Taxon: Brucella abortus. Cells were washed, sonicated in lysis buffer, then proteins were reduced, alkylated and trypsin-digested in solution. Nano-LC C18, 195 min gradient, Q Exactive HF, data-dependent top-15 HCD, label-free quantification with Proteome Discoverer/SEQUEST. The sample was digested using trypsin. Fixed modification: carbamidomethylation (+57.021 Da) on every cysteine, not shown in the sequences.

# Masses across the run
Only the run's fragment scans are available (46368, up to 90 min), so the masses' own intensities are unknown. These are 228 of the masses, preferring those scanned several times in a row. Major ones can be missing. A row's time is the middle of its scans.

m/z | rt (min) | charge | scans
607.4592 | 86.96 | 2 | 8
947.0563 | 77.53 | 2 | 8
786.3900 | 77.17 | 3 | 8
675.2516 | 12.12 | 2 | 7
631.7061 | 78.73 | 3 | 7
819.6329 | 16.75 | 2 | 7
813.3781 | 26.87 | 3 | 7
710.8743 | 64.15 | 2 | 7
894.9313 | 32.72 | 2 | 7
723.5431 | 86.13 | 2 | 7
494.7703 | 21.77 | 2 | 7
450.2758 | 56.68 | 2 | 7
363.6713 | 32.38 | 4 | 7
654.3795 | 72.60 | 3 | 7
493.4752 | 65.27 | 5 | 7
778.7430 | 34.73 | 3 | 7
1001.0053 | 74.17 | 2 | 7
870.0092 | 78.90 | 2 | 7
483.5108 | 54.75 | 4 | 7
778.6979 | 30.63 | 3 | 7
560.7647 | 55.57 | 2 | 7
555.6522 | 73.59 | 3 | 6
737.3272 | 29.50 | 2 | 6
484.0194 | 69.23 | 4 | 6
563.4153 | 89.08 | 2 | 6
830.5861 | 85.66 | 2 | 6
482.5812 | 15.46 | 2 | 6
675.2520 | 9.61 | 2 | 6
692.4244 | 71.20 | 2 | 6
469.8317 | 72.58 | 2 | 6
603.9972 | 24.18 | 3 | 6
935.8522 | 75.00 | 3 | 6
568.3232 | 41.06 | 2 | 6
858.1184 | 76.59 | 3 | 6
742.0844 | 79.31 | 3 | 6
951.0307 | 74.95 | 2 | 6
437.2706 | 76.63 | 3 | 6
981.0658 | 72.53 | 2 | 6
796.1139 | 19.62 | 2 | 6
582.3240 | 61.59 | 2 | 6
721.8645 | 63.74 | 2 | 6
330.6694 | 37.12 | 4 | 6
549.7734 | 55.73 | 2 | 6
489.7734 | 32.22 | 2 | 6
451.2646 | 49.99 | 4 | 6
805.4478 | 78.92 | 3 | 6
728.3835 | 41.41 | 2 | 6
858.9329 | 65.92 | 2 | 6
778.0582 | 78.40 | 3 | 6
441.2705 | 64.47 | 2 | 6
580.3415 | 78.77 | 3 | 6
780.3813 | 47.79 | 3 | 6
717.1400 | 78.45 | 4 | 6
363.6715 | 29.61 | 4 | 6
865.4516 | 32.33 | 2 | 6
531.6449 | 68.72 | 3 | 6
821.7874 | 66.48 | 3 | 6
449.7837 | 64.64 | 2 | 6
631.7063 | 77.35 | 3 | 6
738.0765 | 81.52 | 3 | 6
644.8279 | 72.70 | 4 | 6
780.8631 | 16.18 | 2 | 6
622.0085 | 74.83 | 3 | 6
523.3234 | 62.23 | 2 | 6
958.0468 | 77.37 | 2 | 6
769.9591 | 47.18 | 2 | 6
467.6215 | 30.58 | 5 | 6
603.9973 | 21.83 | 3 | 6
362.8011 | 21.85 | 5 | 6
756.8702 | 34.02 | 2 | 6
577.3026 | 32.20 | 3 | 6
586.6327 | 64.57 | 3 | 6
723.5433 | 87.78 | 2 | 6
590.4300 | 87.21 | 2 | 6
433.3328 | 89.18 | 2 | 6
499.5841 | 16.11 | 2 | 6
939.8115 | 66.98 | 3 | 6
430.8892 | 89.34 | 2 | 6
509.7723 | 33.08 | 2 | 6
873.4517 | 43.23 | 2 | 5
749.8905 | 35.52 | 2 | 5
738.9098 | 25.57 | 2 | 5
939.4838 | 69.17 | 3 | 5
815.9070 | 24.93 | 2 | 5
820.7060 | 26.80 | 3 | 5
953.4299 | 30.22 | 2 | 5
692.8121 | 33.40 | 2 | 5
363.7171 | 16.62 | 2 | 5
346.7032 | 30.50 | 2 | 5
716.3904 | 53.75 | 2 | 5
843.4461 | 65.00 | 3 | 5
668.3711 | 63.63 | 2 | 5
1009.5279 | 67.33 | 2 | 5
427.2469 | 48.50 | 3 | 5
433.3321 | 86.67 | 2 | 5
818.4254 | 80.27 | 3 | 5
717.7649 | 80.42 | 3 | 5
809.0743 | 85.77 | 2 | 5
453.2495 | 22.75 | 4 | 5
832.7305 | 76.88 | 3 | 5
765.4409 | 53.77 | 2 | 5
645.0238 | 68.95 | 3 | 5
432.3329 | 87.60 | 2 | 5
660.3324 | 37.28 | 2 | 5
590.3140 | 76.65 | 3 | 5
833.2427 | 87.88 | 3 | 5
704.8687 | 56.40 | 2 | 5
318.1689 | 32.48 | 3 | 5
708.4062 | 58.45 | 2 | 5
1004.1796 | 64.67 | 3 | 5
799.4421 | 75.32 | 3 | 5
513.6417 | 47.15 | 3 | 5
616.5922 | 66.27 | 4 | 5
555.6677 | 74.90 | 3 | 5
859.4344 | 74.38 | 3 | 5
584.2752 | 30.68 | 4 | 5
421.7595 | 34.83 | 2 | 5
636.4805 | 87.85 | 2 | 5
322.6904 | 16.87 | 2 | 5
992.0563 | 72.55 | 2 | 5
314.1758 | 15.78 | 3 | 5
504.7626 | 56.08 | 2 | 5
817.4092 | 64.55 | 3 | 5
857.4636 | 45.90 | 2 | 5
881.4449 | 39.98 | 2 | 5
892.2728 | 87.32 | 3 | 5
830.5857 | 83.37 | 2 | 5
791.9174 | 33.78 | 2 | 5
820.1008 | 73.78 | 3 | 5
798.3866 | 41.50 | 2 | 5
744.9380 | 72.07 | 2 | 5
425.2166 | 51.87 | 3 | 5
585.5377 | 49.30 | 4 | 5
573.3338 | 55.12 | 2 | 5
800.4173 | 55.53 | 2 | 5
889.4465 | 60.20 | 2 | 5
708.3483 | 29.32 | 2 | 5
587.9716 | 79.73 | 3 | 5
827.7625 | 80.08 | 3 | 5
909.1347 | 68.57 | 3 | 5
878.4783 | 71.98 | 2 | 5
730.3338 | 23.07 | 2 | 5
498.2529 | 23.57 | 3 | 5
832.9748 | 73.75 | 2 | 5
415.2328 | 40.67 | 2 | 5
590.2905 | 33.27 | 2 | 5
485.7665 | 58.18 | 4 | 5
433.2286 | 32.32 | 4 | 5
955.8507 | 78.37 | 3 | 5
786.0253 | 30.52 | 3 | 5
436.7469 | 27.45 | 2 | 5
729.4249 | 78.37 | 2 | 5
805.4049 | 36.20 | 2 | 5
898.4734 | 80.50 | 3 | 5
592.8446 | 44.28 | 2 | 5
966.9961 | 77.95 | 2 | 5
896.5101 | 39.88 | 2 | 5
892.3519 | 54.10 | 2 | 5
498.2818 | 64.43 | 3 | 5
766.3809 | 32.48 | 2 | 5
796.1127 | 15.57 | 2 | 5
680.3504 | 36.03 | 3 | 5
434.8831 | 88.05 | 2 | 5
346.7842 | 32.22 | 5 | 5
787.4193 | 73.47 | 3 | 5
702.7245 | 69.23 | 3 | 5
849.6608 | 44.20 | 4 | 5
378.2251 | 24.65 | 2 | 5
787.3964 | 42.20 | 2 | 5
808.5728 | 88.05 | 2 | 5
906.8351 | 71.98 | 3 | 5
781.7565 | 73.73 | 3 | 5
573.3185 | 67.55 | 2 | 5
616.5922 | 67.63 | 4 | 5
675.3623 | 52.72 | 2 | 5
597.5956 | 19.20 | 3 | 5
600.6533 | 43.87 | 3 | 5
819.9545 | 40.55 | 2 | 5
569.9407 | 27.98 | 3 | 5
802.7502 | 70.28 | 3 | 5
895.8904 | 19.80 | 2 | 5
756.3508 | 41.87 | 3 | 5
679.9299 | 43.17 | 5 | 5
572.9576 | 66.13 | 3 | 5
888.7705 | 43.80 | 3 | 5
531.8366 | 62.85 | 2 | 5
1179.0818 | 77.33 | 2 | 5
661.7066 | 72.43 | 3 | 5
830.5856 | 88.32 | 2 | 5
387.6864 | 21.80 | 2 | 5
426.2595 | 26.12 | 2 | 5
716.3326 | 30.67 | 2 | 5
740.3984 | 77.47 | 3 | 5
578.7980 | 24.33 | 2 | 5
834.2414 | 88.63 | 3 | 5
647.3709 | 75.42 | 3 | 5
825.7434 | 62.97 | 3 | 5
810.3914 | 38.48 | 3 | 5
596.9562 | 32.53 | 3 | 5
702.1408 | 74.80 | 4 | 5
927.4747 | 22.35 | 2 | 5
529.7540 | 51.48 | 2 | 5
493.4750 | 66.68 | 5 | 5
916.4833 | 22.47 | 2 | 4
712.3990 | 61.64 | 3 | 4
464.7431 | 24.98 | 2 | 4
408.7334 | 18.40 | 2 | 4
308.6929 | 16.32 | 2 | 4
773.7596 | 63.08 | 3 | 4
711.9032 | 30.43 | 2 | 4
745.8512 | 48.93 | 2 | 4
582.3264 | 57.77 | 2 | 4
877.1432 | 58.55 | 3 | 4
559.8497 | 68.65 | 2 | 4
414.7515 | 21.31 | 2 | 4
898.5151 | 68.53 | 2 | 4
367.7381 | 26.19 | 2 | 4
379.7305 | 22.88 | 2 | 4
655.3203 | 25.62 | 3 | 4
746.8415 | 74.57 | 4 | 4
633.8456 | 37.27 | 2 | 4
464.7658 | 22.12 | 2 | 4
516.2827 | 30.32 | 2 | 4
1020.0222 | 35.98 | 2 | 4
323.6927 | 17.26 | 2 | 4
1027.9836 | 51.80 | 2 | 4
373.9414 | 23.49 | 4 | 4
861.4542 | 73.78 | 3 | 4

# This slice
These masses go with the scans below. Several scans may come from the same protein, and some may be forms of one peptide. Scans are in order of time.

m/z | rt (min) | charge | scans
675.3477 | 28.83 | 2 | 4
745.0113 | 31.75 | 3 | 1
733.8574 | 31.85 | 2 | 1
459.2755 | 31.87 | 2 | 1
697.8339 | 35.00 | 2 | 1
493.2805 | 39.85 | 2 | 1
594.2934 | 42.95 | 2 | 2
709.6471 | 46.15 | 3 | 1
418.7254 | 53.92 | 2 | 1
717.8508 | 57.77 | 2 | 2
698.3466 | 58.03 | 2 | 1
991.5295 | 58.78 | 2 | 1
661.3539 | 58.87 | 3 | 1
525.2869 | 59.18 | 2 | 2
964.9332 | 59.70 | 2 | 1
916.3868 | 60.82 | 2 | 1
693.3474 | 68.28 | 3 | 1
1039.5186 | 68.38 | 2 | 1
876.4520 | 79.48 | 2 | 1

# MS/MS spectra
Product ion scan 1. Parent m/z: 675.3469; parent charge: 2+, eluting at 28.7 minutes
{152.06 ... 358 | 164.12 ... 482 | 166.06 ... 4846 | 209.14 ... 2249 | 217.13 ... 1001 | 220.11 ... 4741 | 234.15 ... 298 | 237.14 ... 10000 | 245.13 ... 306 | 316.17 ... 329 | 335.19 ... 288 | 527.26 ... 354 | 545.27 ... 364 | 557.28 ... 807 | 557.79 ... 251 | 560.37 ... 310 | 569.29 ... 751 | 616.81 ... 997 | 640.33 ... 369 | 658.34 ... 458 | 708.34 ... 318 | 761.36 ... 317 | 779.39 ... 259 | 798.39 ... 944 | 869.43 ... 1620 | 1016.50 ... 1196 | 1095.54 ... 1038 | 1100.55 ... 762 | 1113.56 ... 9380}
Assignment: VHPFAGTAYATSK, 0.99
From: Oxidoreductase, short chain dehydrogenase/reductase family (BruAb1_0113, Q57FQ5)
Fragment assignments: 209.14 = a2, 217.13 = int PF-CO, 234.15 = y2, 237.14 = b2, 245.13 = int PF, 316.17 = int PFA, 335.19 = y3, 545.27 = int PFAGTA, 557.28 = y11++, 569.29 = y5, 616.81 = y12-H2O++, 640.33 = y6, 798.39 = y8, 869.43 = y9, 1016.50 = y10, 1095.54 = y11-H2O, 1113.56 = y11

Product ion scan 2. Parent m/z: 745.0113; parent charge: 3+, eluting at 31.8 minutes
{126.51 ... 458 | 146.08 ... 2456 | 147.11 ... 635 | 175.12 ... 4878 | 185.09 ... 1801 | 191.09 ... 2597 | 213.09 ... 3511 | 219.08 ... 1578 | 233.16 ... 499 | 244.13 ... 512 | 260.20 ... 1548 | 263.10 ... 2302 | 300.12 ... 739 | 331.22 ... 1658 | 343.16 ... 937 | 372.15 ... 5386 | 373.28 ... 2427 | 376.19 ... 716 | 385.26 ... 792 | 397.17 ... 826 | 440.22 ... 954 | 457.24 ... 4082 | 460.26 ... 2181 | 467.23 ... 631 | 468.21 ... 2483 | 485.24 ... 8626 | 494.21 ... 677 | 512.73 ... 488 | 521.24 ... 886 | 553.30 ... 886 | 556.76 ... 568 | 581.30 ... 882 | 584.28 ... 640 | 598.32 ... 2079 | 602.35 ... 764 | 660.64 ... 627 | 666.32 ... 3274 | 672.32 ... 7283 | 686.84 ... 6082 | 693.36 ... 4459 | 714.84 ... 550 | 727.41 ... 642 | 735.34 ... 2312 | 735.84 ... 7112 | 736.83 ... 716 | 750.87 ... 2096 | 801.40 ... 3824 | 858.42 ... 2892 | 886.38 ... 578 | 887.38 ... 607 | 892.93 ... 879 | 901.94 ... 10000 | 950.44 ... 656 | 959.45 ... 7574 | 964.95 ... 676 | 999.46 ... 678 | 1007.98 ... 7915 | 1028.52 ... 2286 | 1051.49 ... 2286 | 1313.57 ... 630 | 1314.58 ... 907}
Assignment: MSPDSNTDNSRPGVSSSEIPR, 0.99
From: Oxidoreductase, short chain dehydrogenase/reductase family (BruAb1_0113, Q57FQ5)
Fragment assignments: 175.12 = y1, 185.09 = int SP, 191.09 = a2, 213.09 = int PD, 219.08 = b2, 244.13 = int GVS, 300.12 = int SPD, 385.26 = y3, 457.24 = y9-H2O++, 672.32 = y19+++, 693.36 = y13++, 750.87 = y14++, 801.40 = y15++, 858.42 = y16++, 892.93 = y17-H2O++, 901.94 = y17++, 950.44 = y18-H2O++, 959.45 = y18++, 999.46 = y19-NH3++, 1007.98 = y19++, 1051.49 = y20++

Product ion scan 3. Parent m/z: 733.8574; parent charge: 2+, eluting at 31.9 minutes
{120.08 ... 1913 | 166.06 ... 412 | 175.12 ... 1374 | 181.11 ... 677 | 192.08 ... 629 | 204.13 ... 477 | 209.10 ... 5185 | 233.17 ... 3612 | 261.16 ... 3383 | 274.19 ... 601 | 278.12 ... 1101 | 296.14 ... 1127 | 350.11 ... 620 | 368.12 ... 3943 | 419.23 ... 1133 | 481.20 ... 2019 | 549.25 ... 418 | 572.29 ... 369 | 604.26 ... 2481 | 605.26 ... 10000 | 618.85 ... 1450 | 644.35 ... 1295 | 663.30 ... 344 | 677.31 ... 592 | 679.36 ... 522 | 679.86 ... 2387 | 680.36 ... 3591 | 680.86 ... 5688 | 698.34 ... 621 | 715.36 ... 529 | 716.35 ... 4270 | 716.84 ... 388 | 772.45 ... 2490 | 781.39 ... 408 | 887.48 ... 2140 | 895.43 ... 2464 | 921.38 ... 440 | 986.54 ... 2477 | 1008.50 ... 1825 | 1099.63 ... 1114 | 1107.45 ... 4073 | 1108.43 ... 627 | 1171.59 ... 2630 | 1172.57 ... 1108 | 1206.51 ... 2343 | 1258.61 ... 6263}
Assignment: AHSYINTYNVER, 0.99
From: HTH iclR-type domain-containing protein (BruAb2_0849, Q577E4)
Fragment assignments: 175.12 = y1, 181.11 = a2, 209.10 = b2, 278.12 = b3-H2O, 296.14 = b3, 572.29 = b5, 698.34 = y11++, 781.39 = y6, 895.43 = y7, 1008.50 = y8, 1171.59 = y9, 1258.61 = y10
Probably mixed in: IFVGEEDQTEDGK/2 at m/z 733.84, with 204.13 = y2, 261.16 = b2, 549.25 = y5, 677.31 = y6, 921.38 = y8, 1107.45 = y10, 1206.51 = y11

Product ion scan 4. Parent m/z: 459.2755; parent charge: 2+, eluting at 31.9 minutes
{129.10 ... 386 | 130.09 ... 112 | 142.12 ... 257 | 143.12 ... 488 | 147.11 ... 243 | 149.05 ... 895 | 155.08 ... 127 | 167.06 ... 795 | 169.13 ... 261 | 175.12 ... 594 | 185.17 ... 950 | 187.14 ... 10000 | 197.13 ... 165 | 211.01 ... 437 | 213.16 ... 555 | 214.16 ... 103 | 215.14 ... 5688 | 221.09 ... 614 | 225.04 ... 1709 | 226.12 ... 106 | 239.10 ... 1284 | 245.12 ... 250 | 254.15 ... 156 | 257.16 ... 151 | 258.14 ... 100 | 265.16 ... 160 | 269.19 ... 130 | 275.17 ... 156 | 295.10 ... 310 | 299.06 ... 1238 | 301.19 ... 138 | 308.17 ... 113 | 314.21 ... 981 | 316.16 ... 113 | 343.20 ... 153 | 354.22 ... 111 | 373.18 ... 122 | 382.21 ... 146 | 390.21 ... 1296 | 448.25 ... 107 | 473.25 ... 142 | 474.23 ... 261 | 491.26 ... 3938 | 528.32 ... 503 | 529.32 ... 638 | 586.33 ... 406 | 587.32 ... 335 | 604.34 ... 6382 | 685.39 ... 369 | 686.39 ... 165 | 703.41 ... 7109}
Assignment: TLVLTGASR, 0.99
From: Oxidoreductase, short chain dehydrogenase/reductase family (BruAb1_0113, Q57FQ5)
Fragment assignments: 175.12 = y1, 185.17 = int LV-CO, 187.14 = a2, 197.13 = b2-H2O, 213.16 = int LV, 215.14 = b2, 245.12 = y2-NH3, 314.21 = b3, 316.16 = y3-NH3, 343.20 = y7-H2O++, 373.18 = y4-NH3, 390.21 = y4, 473.25 = y5-H2O, 474.23 = y5-NH3, 491.26 = y5, 586.33 = y6-H2O, 587.32 = y6-NH3, 604.34 = y6, 686.39 = y7-NH3, 703.41 = y7

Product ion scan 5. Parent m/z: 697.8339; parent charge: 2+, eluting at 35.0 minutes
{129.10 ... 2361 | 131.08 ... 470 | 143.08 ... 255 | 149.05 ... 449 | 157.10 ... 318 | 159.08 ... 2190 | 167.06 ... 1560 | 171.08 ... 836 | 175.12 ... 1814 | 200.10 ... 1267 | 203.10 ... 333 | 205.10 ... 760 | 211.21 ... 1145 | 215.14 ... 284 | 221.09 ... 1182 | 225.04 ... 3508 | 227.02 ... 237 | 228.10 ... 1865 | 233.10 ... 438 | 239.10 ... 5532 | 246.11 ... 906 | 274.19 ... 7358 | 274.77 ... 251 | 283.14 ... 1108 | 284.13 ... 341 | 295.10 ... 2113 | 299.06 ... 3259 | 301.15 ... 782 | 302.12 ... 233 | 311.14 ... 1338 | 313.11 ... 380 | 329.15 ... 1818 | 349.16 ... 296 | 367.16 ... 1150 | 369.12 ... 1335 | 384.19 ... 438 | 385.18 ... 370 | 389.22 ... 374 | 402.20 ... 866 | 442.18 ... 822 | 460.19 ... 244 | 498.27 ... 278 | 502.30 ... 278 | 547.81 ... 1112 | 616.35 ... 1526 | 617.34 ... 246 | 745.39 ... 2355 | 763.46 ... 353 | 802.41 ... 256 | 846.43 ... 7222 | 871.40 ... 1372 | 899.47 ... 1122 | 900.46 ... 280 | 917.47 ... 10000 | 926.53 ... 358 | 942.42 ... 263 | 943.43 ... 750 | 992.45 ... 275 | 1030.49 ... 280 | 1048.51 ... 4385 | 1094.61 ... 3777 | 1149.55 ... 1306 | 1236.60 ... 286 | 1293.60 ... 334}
Assignment: TGSTMATENLDVR, 0.99
From: FAD assembly factor SdhE (BruAb2_0644, Q577X9)
Fragment assignments: 131.08 = a2, 159.08 = b2, 175.12 = y1, 205.10 = int TM-CO, 228.10 = b3-H2O, 233.10 = int TM, 246.11 = b3, 274.19 = y2, 329.15 = b4-H2O, 389.22 = y3, 460.19 = b5-H2O, 502.30 = y4, 616.35 = y5, 745.39 = y6, 846.43 = y7, 917.47 = y8, 1030.49 = y9-H2O, 1048.51 = y9, 1149.55 = y10, 1236.60 = y11

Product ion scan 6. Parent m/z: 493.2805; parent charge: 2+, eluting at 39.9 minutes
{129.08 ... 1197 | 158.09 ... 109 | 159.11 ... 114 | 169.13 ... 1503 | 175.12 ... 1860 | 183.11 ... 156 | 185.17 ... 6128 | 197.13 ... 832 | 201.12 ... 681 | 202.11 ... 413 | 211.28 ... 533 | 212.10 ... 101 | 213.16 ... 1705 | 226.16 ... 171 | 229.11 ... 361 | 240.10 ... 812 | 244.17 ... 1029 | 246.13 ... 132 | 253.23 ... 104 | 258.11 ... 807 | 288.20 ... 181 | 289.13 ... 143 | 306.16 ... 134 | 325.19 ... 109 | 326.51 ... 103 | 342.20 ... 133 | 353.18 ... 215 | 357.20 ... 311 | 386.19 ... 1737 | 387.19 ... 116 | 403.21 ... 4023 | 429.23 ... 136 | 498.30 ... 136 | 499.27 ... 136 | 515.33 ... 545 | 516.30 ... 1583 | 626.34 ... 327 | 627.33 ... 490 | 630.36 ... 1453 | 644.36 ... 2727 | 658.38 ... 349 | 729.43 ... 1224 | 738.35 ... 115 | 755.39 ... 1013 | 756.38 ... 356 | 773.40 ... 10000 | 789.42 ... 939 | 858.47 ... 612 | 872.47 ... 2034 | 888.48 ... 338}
Assignment: LVEQLPMR, 0.99
From: Oxidoreductase, short chain dehydrogenase/reductase family (BruAb1_0113, Q57FQ5)
Fragment assignments: 158.09 = y1-NH3, 175.12 = y1, 185.17 = a2, 213.16 = b2, 240.10 = int EQ-H2O, 258.11 = int EQ, 289.13 = y2-NH3, 306.16 = y2, 342.20 = b3, 386.19 = y3-NH3, 403.21 = y3, 499.27 = y4-NH3, 516.30 = y4, 627.33 = y5-NH3, 644.36 = y5, 755.39 = y6-H2O, 773.40 = y6, 872.47 = y7

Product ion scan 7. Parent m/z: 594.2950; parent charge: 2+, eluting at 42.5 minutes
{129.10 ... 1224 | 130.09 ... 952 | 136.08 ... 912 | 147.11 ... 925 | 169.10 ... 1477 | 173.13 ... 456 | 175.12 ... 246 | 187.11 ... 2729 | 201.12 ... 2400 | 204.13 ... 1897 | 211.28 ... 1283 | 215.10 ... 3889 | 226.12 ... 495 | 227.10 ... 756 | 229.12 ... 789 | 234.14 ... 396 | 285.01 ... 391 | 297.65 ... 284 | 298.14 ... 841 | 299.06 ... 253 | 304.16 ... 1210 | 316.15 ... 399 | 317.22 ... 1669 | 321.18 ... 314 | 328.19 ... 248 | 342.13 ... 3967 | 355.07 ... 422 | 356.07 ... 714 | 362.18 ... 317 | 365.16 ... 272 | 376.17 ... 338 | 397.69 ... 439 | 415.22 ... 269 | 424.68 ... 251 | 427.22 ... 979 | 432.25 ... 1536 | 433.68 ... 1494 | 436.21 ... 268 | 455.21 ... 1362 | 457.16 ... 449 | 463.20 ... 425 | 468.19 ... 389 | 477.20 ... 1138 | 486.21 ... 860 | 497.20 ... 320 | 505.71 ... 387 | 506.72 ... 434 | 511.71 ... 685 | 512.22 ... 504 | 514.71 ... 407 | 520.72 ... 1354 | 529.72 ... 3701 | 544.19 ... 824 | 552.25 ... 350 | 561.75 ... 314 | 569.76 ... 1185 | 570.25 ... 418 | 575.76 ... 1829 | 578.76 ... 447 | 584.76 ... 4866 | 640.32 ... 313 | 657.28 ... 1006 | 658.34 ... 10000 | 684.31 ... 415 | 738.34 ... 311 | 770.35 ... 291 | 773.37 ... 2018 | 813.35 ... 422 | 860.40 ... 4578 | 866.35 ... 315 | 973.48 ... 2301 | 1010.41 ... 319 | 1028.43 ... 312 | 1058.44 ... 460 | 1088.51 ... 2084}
Assignment: VDLSDPEDIGK, 0.99
From: Oxidoreductase, short chain dehydrogenase/reductase family (BruAb1_0113, Q57FQ5)
Fragment assignments: 129.10 = y1-H2O, 130.09 = y1-NH3, 147.11 = y1, 173.13 = int LS-CO, 187.11 = a2, 201.12 = int LS, 204.13 = y2, 215.10 = b2, 227.10 = int PE, 229.12 = int DL, 298.14 = int DLS-H2O, 316.15 = int DLS, 317.22 = y3, 328.19 = b3, 342.13 = int DPE, 415.22 = b4, 432.25 = y4, 455.21 = int PEDI, 457.16 = int DPED, 658.34 = y6, 738.34 = b7-H2O, 773.37 = y7, 860.40 = y8, 973.48 = y9, 1088.51 = y10

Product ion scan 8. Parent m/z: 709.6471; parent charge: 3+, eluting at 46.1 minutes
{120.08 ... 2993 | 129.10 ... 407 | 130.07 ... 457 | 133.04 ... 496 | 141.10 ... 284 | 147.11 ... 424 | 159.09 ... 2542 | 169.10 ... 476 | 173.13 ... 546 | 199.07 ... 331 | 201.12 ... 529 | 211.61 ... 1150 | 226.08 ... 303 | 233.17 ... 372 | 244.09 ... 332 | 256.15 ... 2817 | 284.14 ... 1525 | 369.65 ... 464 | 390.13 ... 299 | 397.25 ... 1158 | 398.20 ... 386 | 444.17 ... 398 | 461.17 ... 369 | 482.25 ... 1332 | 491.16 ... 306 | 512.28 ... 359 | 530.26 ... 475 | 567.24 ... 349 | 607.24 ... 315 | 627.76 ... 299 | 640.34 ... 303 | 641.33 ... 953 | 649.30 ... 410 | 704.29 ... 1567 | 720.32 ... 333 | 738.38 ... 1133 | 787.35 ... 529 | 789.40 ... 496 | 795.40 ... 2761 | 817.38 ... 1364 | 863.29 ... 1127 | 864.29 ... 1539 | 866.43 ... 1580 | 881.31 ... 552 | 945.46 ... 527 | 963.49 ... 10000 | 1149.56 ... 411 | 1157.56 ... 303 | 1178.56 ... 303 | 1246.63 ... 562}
Assignment: QDFSENCPWPAGPEDHIK, 0.99
From: Oxidoreductase, short chain dehydrogenase/reductase family (BruAb1_0113, Q57FQ5)
Fragment assignments: 120.08 = immonium F, 129.10 = y1-H2O, 133.04 = immonium C(cam), 141.10 = int PA-CO, 147.11 = y1, 159.09 = immonium W, 169.10 = int PA, 226.08 = b2-H2O, 244.09 = b2, 256.15 = int PW-CO, 284.14 = int PW, 397.25 = y3, 398.20 = y7++, 444.17 = int CPW, 461.17 = b4-NH3, 482.25 = y9++, 491.16 = int SENC, 512.28 = y4, 567.24 = int PAGPED, 607.24 = b5, 641.33 = y5, 738.38 = y6, 795.40 = y7, 863.29 = b7-H2O, 864.29 = b7-NH3, 866.43 = y8, 881.31 = b7, 945.46 = y9-H2O, 963.49 = y9, 1149.56 = y10, 1246.63 = y11

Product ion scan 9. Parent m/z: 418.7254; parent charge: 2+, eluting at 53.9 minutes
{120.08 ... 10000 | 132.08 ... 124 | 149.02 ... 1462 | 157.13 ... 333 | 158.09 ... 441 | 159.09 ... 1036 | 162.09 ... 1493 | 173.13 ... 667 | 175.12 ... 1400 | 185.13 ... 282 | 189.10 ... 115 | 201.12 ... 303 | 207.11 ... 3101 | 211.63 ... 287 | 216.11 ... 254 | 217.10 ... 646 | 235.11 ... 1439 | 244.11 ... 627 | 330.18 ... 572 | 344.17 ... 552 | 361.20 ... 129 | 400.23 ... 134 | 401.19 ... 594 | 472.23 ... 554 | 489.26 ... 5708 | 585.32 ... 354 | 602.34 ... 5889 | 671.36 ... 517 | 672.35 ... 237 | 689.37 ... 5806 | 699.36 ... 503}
Assignment: FSLAGWR, 0.99
From: Oxidoreductase, short chain dehydrogenase/reductase family (BruAb1_0113, Q57FQ5)
Fragment assignments: 120.08 = immonium F, 157.13 = int LA-CO, 158.09 = y1-NH3, 159.09 = immonium W, 173.13 = int SL-CO, 175.12 = y1, 185.13 = int LA, 201.12 = int SL, 207.11 = a2, 216.11 = int GW-CO, 217.10 = b2-H2O, 235.11 = b2, 244.11 = int GW, 330.18 = b3-H2O, 344.17 = y2-NH3, 361.20 = y2, 401.19 = y3-NH3, 472.23 = y4-NH3, 489.26 = y4, 585.32 = y5-NH3, 602.34 = y5, 671.36 = y6-H2O, 672.35 = y6-NH3, 689.37 = y6

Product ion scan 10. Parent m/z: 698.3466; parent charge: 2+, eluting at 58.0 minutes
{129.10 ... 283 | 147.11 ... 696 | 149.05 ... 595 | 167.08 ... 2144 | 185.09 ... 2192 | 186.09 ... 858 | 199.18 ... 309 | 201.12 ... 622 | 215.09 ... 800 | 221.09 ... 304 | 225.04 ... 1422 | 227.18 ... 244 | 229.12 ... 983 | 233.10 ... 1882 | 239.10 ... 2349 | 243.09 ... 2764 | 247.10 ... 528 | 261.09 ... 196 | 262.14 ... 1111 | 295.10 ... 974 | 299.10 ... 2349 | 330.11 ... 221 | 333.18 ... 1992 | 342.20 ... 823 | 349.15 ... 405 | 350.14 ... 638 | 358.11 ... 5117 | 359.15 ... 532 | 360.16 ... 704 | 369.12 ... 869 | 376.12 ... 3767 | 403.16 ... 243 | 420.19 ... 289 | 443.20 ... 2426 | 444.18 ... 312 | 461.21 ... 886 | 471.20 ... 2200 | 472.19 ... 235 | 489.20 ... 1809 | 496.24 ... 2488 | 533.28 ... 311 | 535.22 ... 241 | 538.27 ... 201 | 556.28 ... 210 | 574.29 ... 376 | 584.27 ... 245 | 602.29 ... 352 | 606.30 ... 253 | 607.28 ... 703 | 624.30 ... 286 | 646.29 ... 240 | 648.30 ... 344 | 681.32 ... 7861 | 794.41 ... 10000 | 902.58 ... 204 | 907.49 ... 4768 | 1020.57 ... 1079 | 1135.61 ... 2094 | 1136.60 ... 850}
Assignment: EMDLILGQYADK, 0.99
From: FAD assembly factor SdhE (BruAb2_0644, Q577X9)
Fragment assignments: 129.10 = y1-H2O, 147.11 = y1, 186.09 = int GQ, 199.18 = int LI-CO, 201.12 = int DL-CO, 227.18 = int LI, 229.12 = int DL, 233.10 = a2, 261.09 = b2, 262.14 = y2, 333.18 = y3, 342.20 = int DLI, 349.15 = int GQY, 350.14 = int YAD, 358.11 = b3-H2O, 360.16 = int MDL, 376.12 = b3, 420.19 = int GQYA, 461.21 = a4, 471.20 = b4-H2O, 489.20 = b4, 496.24 = y4, 574.29 = a5, 584.27 = b5-H2O, 602.29 = b5, 606.30 = y5-H2O, 607.28 = y5-NH3, 624.30 = y5, 681.32 = y6, 794.41 = y7, 907.49 = y8, 1020.57 = y9, 1135.61 = y10

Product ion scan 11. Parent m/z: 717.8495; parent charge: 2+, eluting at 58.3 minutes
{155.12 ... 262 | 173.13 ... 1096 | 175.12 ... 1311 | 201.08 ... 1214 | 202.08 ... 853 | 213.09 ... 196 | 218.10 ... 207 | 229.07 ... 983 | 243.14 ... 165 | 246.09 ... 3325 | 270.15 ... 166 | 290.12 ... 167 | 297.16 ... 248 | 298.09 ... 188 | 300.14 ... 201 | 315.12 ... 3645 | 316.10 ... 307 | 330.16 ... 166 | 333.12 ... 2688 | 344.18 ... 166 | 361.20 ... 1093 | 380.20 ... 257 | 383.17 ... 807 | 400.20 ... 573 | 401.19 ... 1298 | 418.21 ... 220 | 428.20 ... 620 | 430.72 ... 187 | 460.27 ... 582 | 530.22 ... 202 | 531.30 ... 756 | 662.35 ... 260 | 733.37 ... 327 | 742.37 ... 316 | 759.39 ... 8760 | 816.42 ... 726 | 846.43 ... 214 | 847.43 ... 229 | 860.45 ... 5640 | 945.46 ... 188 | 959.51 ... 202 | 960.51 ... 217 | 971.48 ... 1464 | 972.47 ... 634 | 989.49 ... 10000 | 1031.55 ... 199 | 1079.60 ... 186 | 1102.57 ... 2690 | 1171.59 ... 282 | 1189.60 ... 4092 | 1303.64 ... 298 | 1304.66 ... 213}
Assignment: MNSIETPMAVWR, 0.99
From: Oxidoreductase, short chain dehydrogenase/reductase family (BruAb1_0113, Q57FQ5)
Fragment assignments: 175.12 = y1, 202.08 = int NS, 218.10 = a2, 243.14 = int IE, 246.09 = b2, 300.14 = int PMA, 315.12 = b3-H2O, 316.10 = b3-NH3, 330.16 = int SIE, 333.12 = b3, 344.18 = y2-NH3, 361.20 = y2, 380.20 = y6++, 401.19 = int TPMA, 428.20 = b4-H2O, 430.72 = y7++, 460.27 = y3, 531.30 = y4, 662.35 = y5, 742.37 = y6-NH3, 759.39 = y6, 860.45 = y7, 971.48 = y8-H2O, 972.47 = y8-NH3, 989.49 = y8, 1102.57 = y9, 1171.59 = y10-H2O, 1189.60 = y10, 1303.64 = y11

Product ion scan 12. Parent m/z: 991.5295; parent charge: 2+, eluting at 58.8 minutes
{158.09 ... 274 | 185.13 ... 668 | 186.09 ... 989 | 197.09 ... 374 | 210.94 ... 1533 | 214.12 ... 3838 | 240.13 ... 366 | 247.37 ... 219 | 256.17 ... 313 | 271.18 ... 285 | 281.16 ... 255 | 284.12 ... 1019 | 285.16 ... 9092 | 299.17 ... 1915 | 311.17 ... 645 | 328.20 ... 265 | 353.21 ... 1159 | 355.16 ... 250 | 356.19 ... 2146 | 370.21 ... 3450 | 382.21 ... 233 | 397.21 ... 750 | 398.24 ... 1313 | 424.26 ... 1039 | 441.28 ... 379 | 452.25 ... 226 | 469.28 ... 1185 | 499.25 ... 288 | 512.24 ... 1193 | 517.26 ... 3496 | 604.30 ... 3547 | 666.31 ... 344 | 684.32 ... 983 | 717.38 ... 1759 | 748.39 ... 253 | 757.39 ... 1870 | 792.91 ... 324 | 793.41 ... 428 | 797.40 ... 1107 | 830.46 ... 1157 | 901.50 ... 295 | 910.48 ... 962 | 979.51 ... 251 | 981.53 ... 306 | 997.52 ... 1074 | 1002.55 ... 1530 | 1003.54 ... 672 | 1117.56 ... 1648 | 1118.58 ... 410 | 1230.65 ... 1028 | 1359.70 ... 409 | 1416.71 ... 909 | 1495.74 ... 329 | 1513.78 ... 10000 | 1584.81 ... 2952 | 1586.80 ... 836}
Assignment: VNAIAPGEIDTAILSPGTDK, 0.99
From: Oxidoreductase, short chain dehydrogenase/reductase family (BruAb1_0113, Q57FQ5)
Fragment assignments: 158.09 = int NA-CO, 185.13 = int AI, 186.09 = int NA, 197.09 = b2-NH3, 214.12 = b2, 256.17 = int AIA, 284.12 = int PGE, 285.16 = b3, 299.17 = int NAI, 355.16 = int APGE, 397.21 = int PGEI, 398.24 = b4, 441.28 = a5, 452.25 = b5-NH3, 469.28 = b5, 499.25 = y5-H2O, 512.24 = int PGEID, 517.26 = y5, 604.30 = y6, 717.38 = y7, 748.39 = y15-H2O++, 757.39 = y15++, 792.91 = y16++, 793.41 = y16++ M+1, 830.46 = y8, 901.50 = y9, 1002.55 = y10, 1117.56 = y11, 1230.65 = y12, 1359.70 = y13, 1416.71 = y14, 1495.74 = y15-H2O, 1513.78 = y15, 1584.81 = y16

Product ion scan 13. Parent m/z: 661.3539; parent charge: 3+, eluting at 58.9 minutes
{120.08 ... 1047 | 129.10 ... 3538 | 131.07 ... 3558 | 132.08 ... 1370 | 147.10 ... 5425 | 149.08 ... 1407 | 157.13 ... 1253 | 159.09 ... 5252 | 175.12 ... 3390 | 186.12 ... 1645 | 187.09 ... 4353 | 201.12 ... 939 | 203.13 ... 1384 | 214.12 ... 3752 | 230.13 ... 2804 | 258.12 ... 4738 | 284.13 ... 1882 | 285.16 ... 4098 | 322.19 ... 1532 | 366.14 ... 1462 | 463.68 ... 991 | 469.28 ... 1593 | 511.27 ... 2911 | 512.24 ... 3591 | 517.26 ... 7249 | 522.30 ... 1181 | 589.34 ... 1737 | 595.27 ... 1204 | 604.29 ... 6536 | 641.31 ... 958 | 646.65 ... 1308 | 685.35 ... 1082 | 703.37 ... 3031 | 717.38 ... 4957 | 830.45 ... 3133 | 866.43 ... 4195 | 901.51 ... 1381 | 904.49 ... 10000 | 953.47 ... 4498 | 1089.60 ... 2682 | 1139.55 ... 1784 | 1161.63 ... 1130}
The same neutral mass as scan 12, in a different charge state and at about the same time. Shared peaks include scan 12's b2, b3, b5, y5, y6, y7 and y9.
Assignment: VNAIAPGEIDTAILSPGTDK, 0.90
From: Oxidoreductase, short chain dehydrogenase/reductase family (BruAb1_0113, Q57FQ5)
Fragment assignments: 129.10 = y1-H2O, 186.12 = a2, 214.12 = b2, 284.13 = int PGE, 285.16 = b3, 469.28 = b5, 512.24 = int PGEID, 517.26 = y5, 604.29 = y6, 717.38 = y7, 901.51 = y9

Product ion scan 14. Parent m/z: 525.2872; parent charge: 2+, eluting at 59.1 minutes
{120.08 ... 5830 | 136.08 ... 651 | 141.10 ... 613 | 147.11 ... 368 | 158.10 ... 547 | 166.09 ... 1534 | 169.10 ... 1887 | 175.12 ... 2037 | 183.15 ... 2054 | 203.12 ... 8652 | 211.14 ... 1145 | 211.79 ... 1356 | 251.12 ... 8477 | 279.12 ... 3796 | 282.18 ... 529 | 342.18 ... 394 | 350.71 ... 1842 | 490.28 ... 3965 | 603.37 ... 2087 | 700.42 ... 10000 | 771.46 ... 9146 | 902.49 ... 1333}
Assignment: FMAPIMLAR, 0.99
From: Oxidoreductase, short chain dehydrogenase/reductase family (BruAb1_0113, Q57FQ5)
Fragment assignments: 120.08 = immonium F, 141.10 = int AP-CO, 158.10 = y1-NH3, 169.10 = int AP, 175.12 = y1, 183.15 = int PI-CO, 211.14 = int PI, 251.12 = a2, 279.12 = b2, 282.18 = int API, 342.18 = int PIM, 350.71 = y6++, 490.28 = y4, 603.37 = y5, 700.42 = y6, 771.46 = y7, 902.49 = y8

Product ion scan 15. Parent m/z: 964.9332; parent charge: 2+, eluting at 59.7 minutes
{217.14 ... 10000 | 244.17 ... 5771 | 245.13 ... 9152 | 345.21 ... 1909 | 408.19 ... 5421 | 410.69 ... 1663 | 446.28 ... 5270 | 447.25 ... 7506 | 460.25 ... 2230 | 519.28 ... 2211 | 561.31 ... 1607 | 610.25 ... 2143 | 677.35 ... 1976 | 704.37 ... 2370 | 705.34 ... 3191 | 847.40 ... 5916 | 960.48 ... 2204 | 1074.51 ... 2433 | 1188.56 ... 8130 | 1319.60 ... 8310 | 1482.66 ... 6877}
Assignment: SDPFYMNNLCNLDTPK, 0.99
From: HTH iclR-type domain-containing protein (BruAb2_0849, Q577E4)
Fragment assignments: 217.14 = int PF-CO, 244.17 = y2, 245.13 = int PF, 345.21 = y3, 408.19 = int PFY, 460.25 = y4, 610.25 = b5, 847.40 = y7, 960.48 = y8, 1074.51 = y9, 1188.56 = y10, 1319.60 = y11, 1482.66 = y12

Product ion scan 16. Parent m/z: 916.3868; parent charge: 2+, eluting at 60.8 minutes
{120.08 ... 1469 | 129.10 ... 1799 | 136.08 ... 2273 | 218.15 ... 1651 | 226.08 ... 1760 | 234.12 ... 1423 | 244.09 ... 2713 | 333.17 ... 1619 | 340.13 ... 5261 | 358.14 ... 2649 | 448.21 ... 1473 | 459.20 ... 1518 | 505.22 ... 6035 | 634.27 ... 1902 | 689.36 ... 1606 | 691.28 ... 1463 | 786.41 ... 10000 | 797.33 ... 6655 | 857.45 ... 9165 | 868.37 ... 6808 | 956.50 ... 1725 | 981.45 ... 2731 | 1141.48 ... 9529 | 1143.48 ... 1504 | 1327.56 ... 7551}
Assignment: ENNFWCLAYEGDDAK, 0.99
From: HTH iclR-type domain-containing protein (BruAb2_0849, Q577E4)
Fragment assignments: 120.08 = immonium F, 129.10 = y1-H2O, 136.08 = immonium Y, 218.15 = y2, 226.08 = b2-H2O, 244.09 = b2, 333.17 = y3, 340.13 = b3-H2O, 358.14 = b3, 448.21 = y4, 505.22 = y5, 634.27 = y6, 691.28 = b5, 797.33 = y7, 868.37 = y8, 981.45 = y9, 1141.48 = y10, 1327.56 = b10

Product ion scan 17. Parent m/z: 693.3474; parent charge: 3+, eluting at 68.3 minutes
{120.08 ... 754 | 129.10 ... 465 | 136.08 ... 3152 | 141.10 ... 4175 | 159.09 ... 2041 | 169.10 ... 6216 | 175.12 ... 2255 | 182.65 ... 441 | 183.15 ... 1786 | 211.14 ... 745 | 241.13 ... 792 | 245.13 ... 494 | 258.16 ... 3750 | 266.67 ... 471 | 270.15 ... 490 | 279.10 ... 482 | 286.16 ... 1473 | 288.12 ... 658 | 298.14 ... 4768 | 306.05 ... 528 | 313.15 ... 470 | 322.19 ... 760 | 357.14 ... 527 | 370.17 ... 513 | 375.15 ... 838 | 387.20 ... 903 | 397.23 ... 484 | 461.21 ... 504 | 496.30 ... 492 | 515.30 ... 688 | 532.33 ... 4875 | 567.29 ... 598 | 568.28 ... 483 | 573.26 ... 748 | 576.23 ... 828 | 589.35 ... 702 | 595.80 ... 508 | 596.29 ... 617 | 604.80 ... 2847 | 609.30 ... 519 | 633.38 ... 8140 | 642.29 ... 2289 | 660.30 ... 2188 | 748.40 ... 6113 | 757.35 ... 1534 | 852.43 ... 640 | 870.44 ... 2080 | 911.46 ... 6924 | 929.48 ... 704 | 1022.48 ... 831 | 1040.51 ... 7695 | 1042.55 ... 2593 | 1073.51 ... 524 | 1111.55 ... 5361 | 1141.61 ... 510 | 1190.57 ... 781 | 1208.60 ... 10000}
Assignment: WVTGESPIPAEYDTPLFR, 0.99
From: FAD assembly factor SdhE (BruAb2_0644, Q577X9)
Fragment assignments: 120.08 = immonium F, 136.08 = immonium Y, 141.10 = int PA-CO, 159.09 = immonium W, 169.10 = int PA, 175.12 = y1, 183.15 = int PI-CO, 211.14 = int PI, 258.16 = a2, 266.67 = y4++, 279.10 = int YD, 286.16 = b2, 288.12 = int TGE, 298.14 = int PAE, 322.19 = y2, 375.15 = int TGES, 387.20 = b3, 515.30 = y4-NH3, 532.33 = y4, 573.26 = b5, 576.23 = int PAEYD, 595.80 = y10-H2O++, 596.29 = y10-NH3++, 604.80 = y10++, 633.38 = y5, 642.29 = b6-H2O, 660.30 = b6, 748.40 = y6, 757.35 = b7, 852.43 = b8-H2O, 870.44 = b8, 911.46 = y7, 1022.48 = y8-H2O, 1040.51 = y8, 1111.55 = y9, 1190.57 = y10-H2O, 1208.60 = y10

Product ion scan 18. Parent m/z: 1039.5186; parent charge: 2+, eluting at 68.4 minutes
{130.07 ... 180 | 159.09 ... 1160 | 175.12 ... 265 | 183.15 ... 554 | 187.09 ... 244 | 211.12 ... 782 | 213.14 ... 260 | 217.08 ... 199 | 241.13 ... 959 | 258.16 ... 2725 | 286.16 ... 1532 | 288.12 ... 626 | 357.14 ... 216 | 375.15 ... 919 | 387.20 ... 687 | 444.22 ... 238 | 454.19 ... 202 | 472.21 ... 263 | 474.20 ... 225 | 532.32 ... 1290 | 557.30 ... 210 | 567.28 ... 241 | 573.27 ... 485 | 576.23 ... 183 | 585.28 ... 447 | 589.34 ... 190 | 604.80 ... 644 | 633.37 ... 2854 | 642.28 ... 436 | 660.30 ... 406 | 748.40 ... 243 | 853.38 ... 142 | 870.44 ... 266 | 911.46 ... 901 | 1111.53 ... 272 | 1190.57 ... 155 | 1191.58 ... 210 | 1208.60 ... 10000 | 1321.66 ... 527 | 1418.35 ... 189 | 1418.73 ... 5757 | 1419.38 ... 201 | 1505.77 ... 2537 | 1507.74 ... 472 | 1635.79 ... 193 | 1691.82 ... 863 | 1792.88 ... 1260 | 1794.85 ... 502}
Same neutral mass as scan 17, in a different charge state and at about the same time. The peaks in common include that scan's y1, y4, y5, y6, y7, y9, y10 and y10++.
Assignment: WVTGESPIPAEYDTPLFR, 0.99
From: FAD assembly factor SdhE (BruAb2_0644, Q577X9)
Fragment assignments: 175.12 = y1, 217.08 = int ES, 258.16 = a2, 286.16 = b2, 288.12 = int TGE, 375.15 = int TGES, 387.20 = b3, 444.22 = b4, 532.32 = y4, 573.27 = b5, 576.23 = int PAEYD, 604.80 = y10++, 633.37 = y5, 642.28 = b6-H2O, 660.30 = b6, 748.40 = y6, 870.44 = b8, 911.46 = y7, 1111.53 = y9, 1190.57 = y10-H2O, 1191.58 = y10-NH3, 1208.60 = y10, 1321.66 = y11, 1418.73 = y12, 1505.77 = y13, 1691.82 = y15, 1792.88 = y16

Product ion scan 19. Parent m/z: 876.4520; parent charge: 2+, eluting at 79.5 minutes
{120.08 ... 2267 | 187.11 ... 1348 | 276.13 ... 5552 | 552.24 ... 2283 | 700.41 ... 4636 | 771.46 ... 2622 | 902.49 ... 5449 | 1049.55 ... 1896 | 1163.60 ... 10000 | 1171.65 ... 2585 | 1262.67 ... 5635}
Compared with scan 14, the neutral mass is about 702.33 Da heavier. Recurring here: that scan's y6, y7 and y8.
Assignment: DVFQVNFMAPIMLAR, 0.90
From: Oxidoreductase, short chain dehydrogenase/reductase family (BruAb1_0113, Q57FQ5)
Fragment assignments: 120.08 = immonium F, 187.11 = a2, 276.13 = int FQ, 700.41 = y6, 771.46 = y7, 902.49 = y8, 1049.55 = y9, 1163.60 = y10, 1262.67 = y11

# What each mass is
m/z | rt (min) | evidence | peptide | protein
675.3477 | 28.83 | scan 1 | VHPFAGTAYATSK | Oxidoreductase, short chain dehydrogenase/reductase family (Q57FQ5)
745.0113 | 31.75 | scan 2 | MSPDSNTDNSRPGVSSSEIPR | Oxidoreductase, short chain dehydrogenase/reductase family (Q57FQ5)
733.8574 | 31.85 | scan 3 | AHSYINTYNVER | HTH iclR-type domain-containing protein (Q577E4)
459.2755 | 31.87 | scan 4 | TLVLTGASR | Oxidoreductase, short chain dehydrogenase/reductase family (Q57FQ5)
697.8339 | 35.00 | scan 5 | TGSTMATENLDVR | FAD assembly factor SdhE (Q577X9)
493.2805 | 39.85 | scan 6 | LVEQLPMR | Oxidoreductase, short chain dehydrogenase/reductase family (Q57FQ5)
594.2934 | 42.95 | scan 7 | VDLSDPEDIGK | Oxidoreductase, short chain dehydrogenase/reductase family (Q57FQ5)
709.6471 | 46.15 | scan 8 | QDFSENCPWPAGPEDHIK | Oxidoreductase, short chain dehydrogenase/reductase family (Q57FQ5)
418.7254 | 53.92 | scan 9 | FSLAGWR | Oxidoreductase, short chain dehydrogenase/reductase family (Q57FQ5)
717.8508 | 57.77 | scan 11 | MNSIETPMAVWR | Oxidoreductase, short chain dehydrogenase/reductase family (Q57FQ5)
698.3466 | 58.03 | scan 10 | EMDLILGQYADK | FAD assembly factor SdhE (Q577X9)
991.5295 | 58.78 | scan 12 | VNAIAPGEIDTAILSPGTDK | Oxidoreductase, short chain dehydrogenase/reductase family (Q57FQ5)
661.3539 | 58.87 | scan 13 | VNAIAPGEIDTAILSPGTDK | Oxidoreductase, short chain dehydrogenase/reductase family (Q57FQ5)
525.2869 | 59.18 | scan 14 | FMAPIMLAR | Oxidoreductase, short chain dehydrogenase/reductase family (Q57FQ5)
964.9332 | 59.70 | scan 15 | SDPFYMNNLCNLDTPK | HTH iclR-type domain-containing protein (Q577E4)
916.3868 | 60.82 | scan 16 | ENNFWCLAYEGDDAK | HTH iclR-type domain-containing protein (Q577E4)
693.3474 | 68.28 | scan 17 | WVTGESPIPAEYDTPLFR | FAD assembly factor SdhE (Q577X9)
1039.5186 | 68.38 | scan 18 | WVTGESPIPAEYDTPLFR | FAD assembly factor SdhE (Q577X9)
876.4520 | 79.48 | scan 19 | DVFQVNFMAPIMLAR | Oxidoreductase, short chain dehydrogenase/reductase family (Q57FQ5)

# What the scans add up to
- Scans 1, 2, 4, 6, 7, 8, 9, 11, 12, 13, 14 and 19: 11 peptides of Oxidoreductase, short chain dehydrogenase/reductase family (BruAb1_0113, Q57FQ5). These scans cover residues 1-21, 28-36, 46-52, 59-87, 122-148, 172-184 and 205-232 of its 268 residues.
- Scans 3, 15 and 16: 3 peptides of HTH iclR-type domain-containing protein (BruAb2_0849, Q577E4). These scans cover residues 2-17, 20-31 and 132-146 of its 175 residues.
- Scans 5, 10, 17 and 18: 3 peptides of FAD assembly factor SdhE (BruAb2_0644, Q577X9). These scans cover residues 2-14, 29-40 and 67-84 of its 95 residues.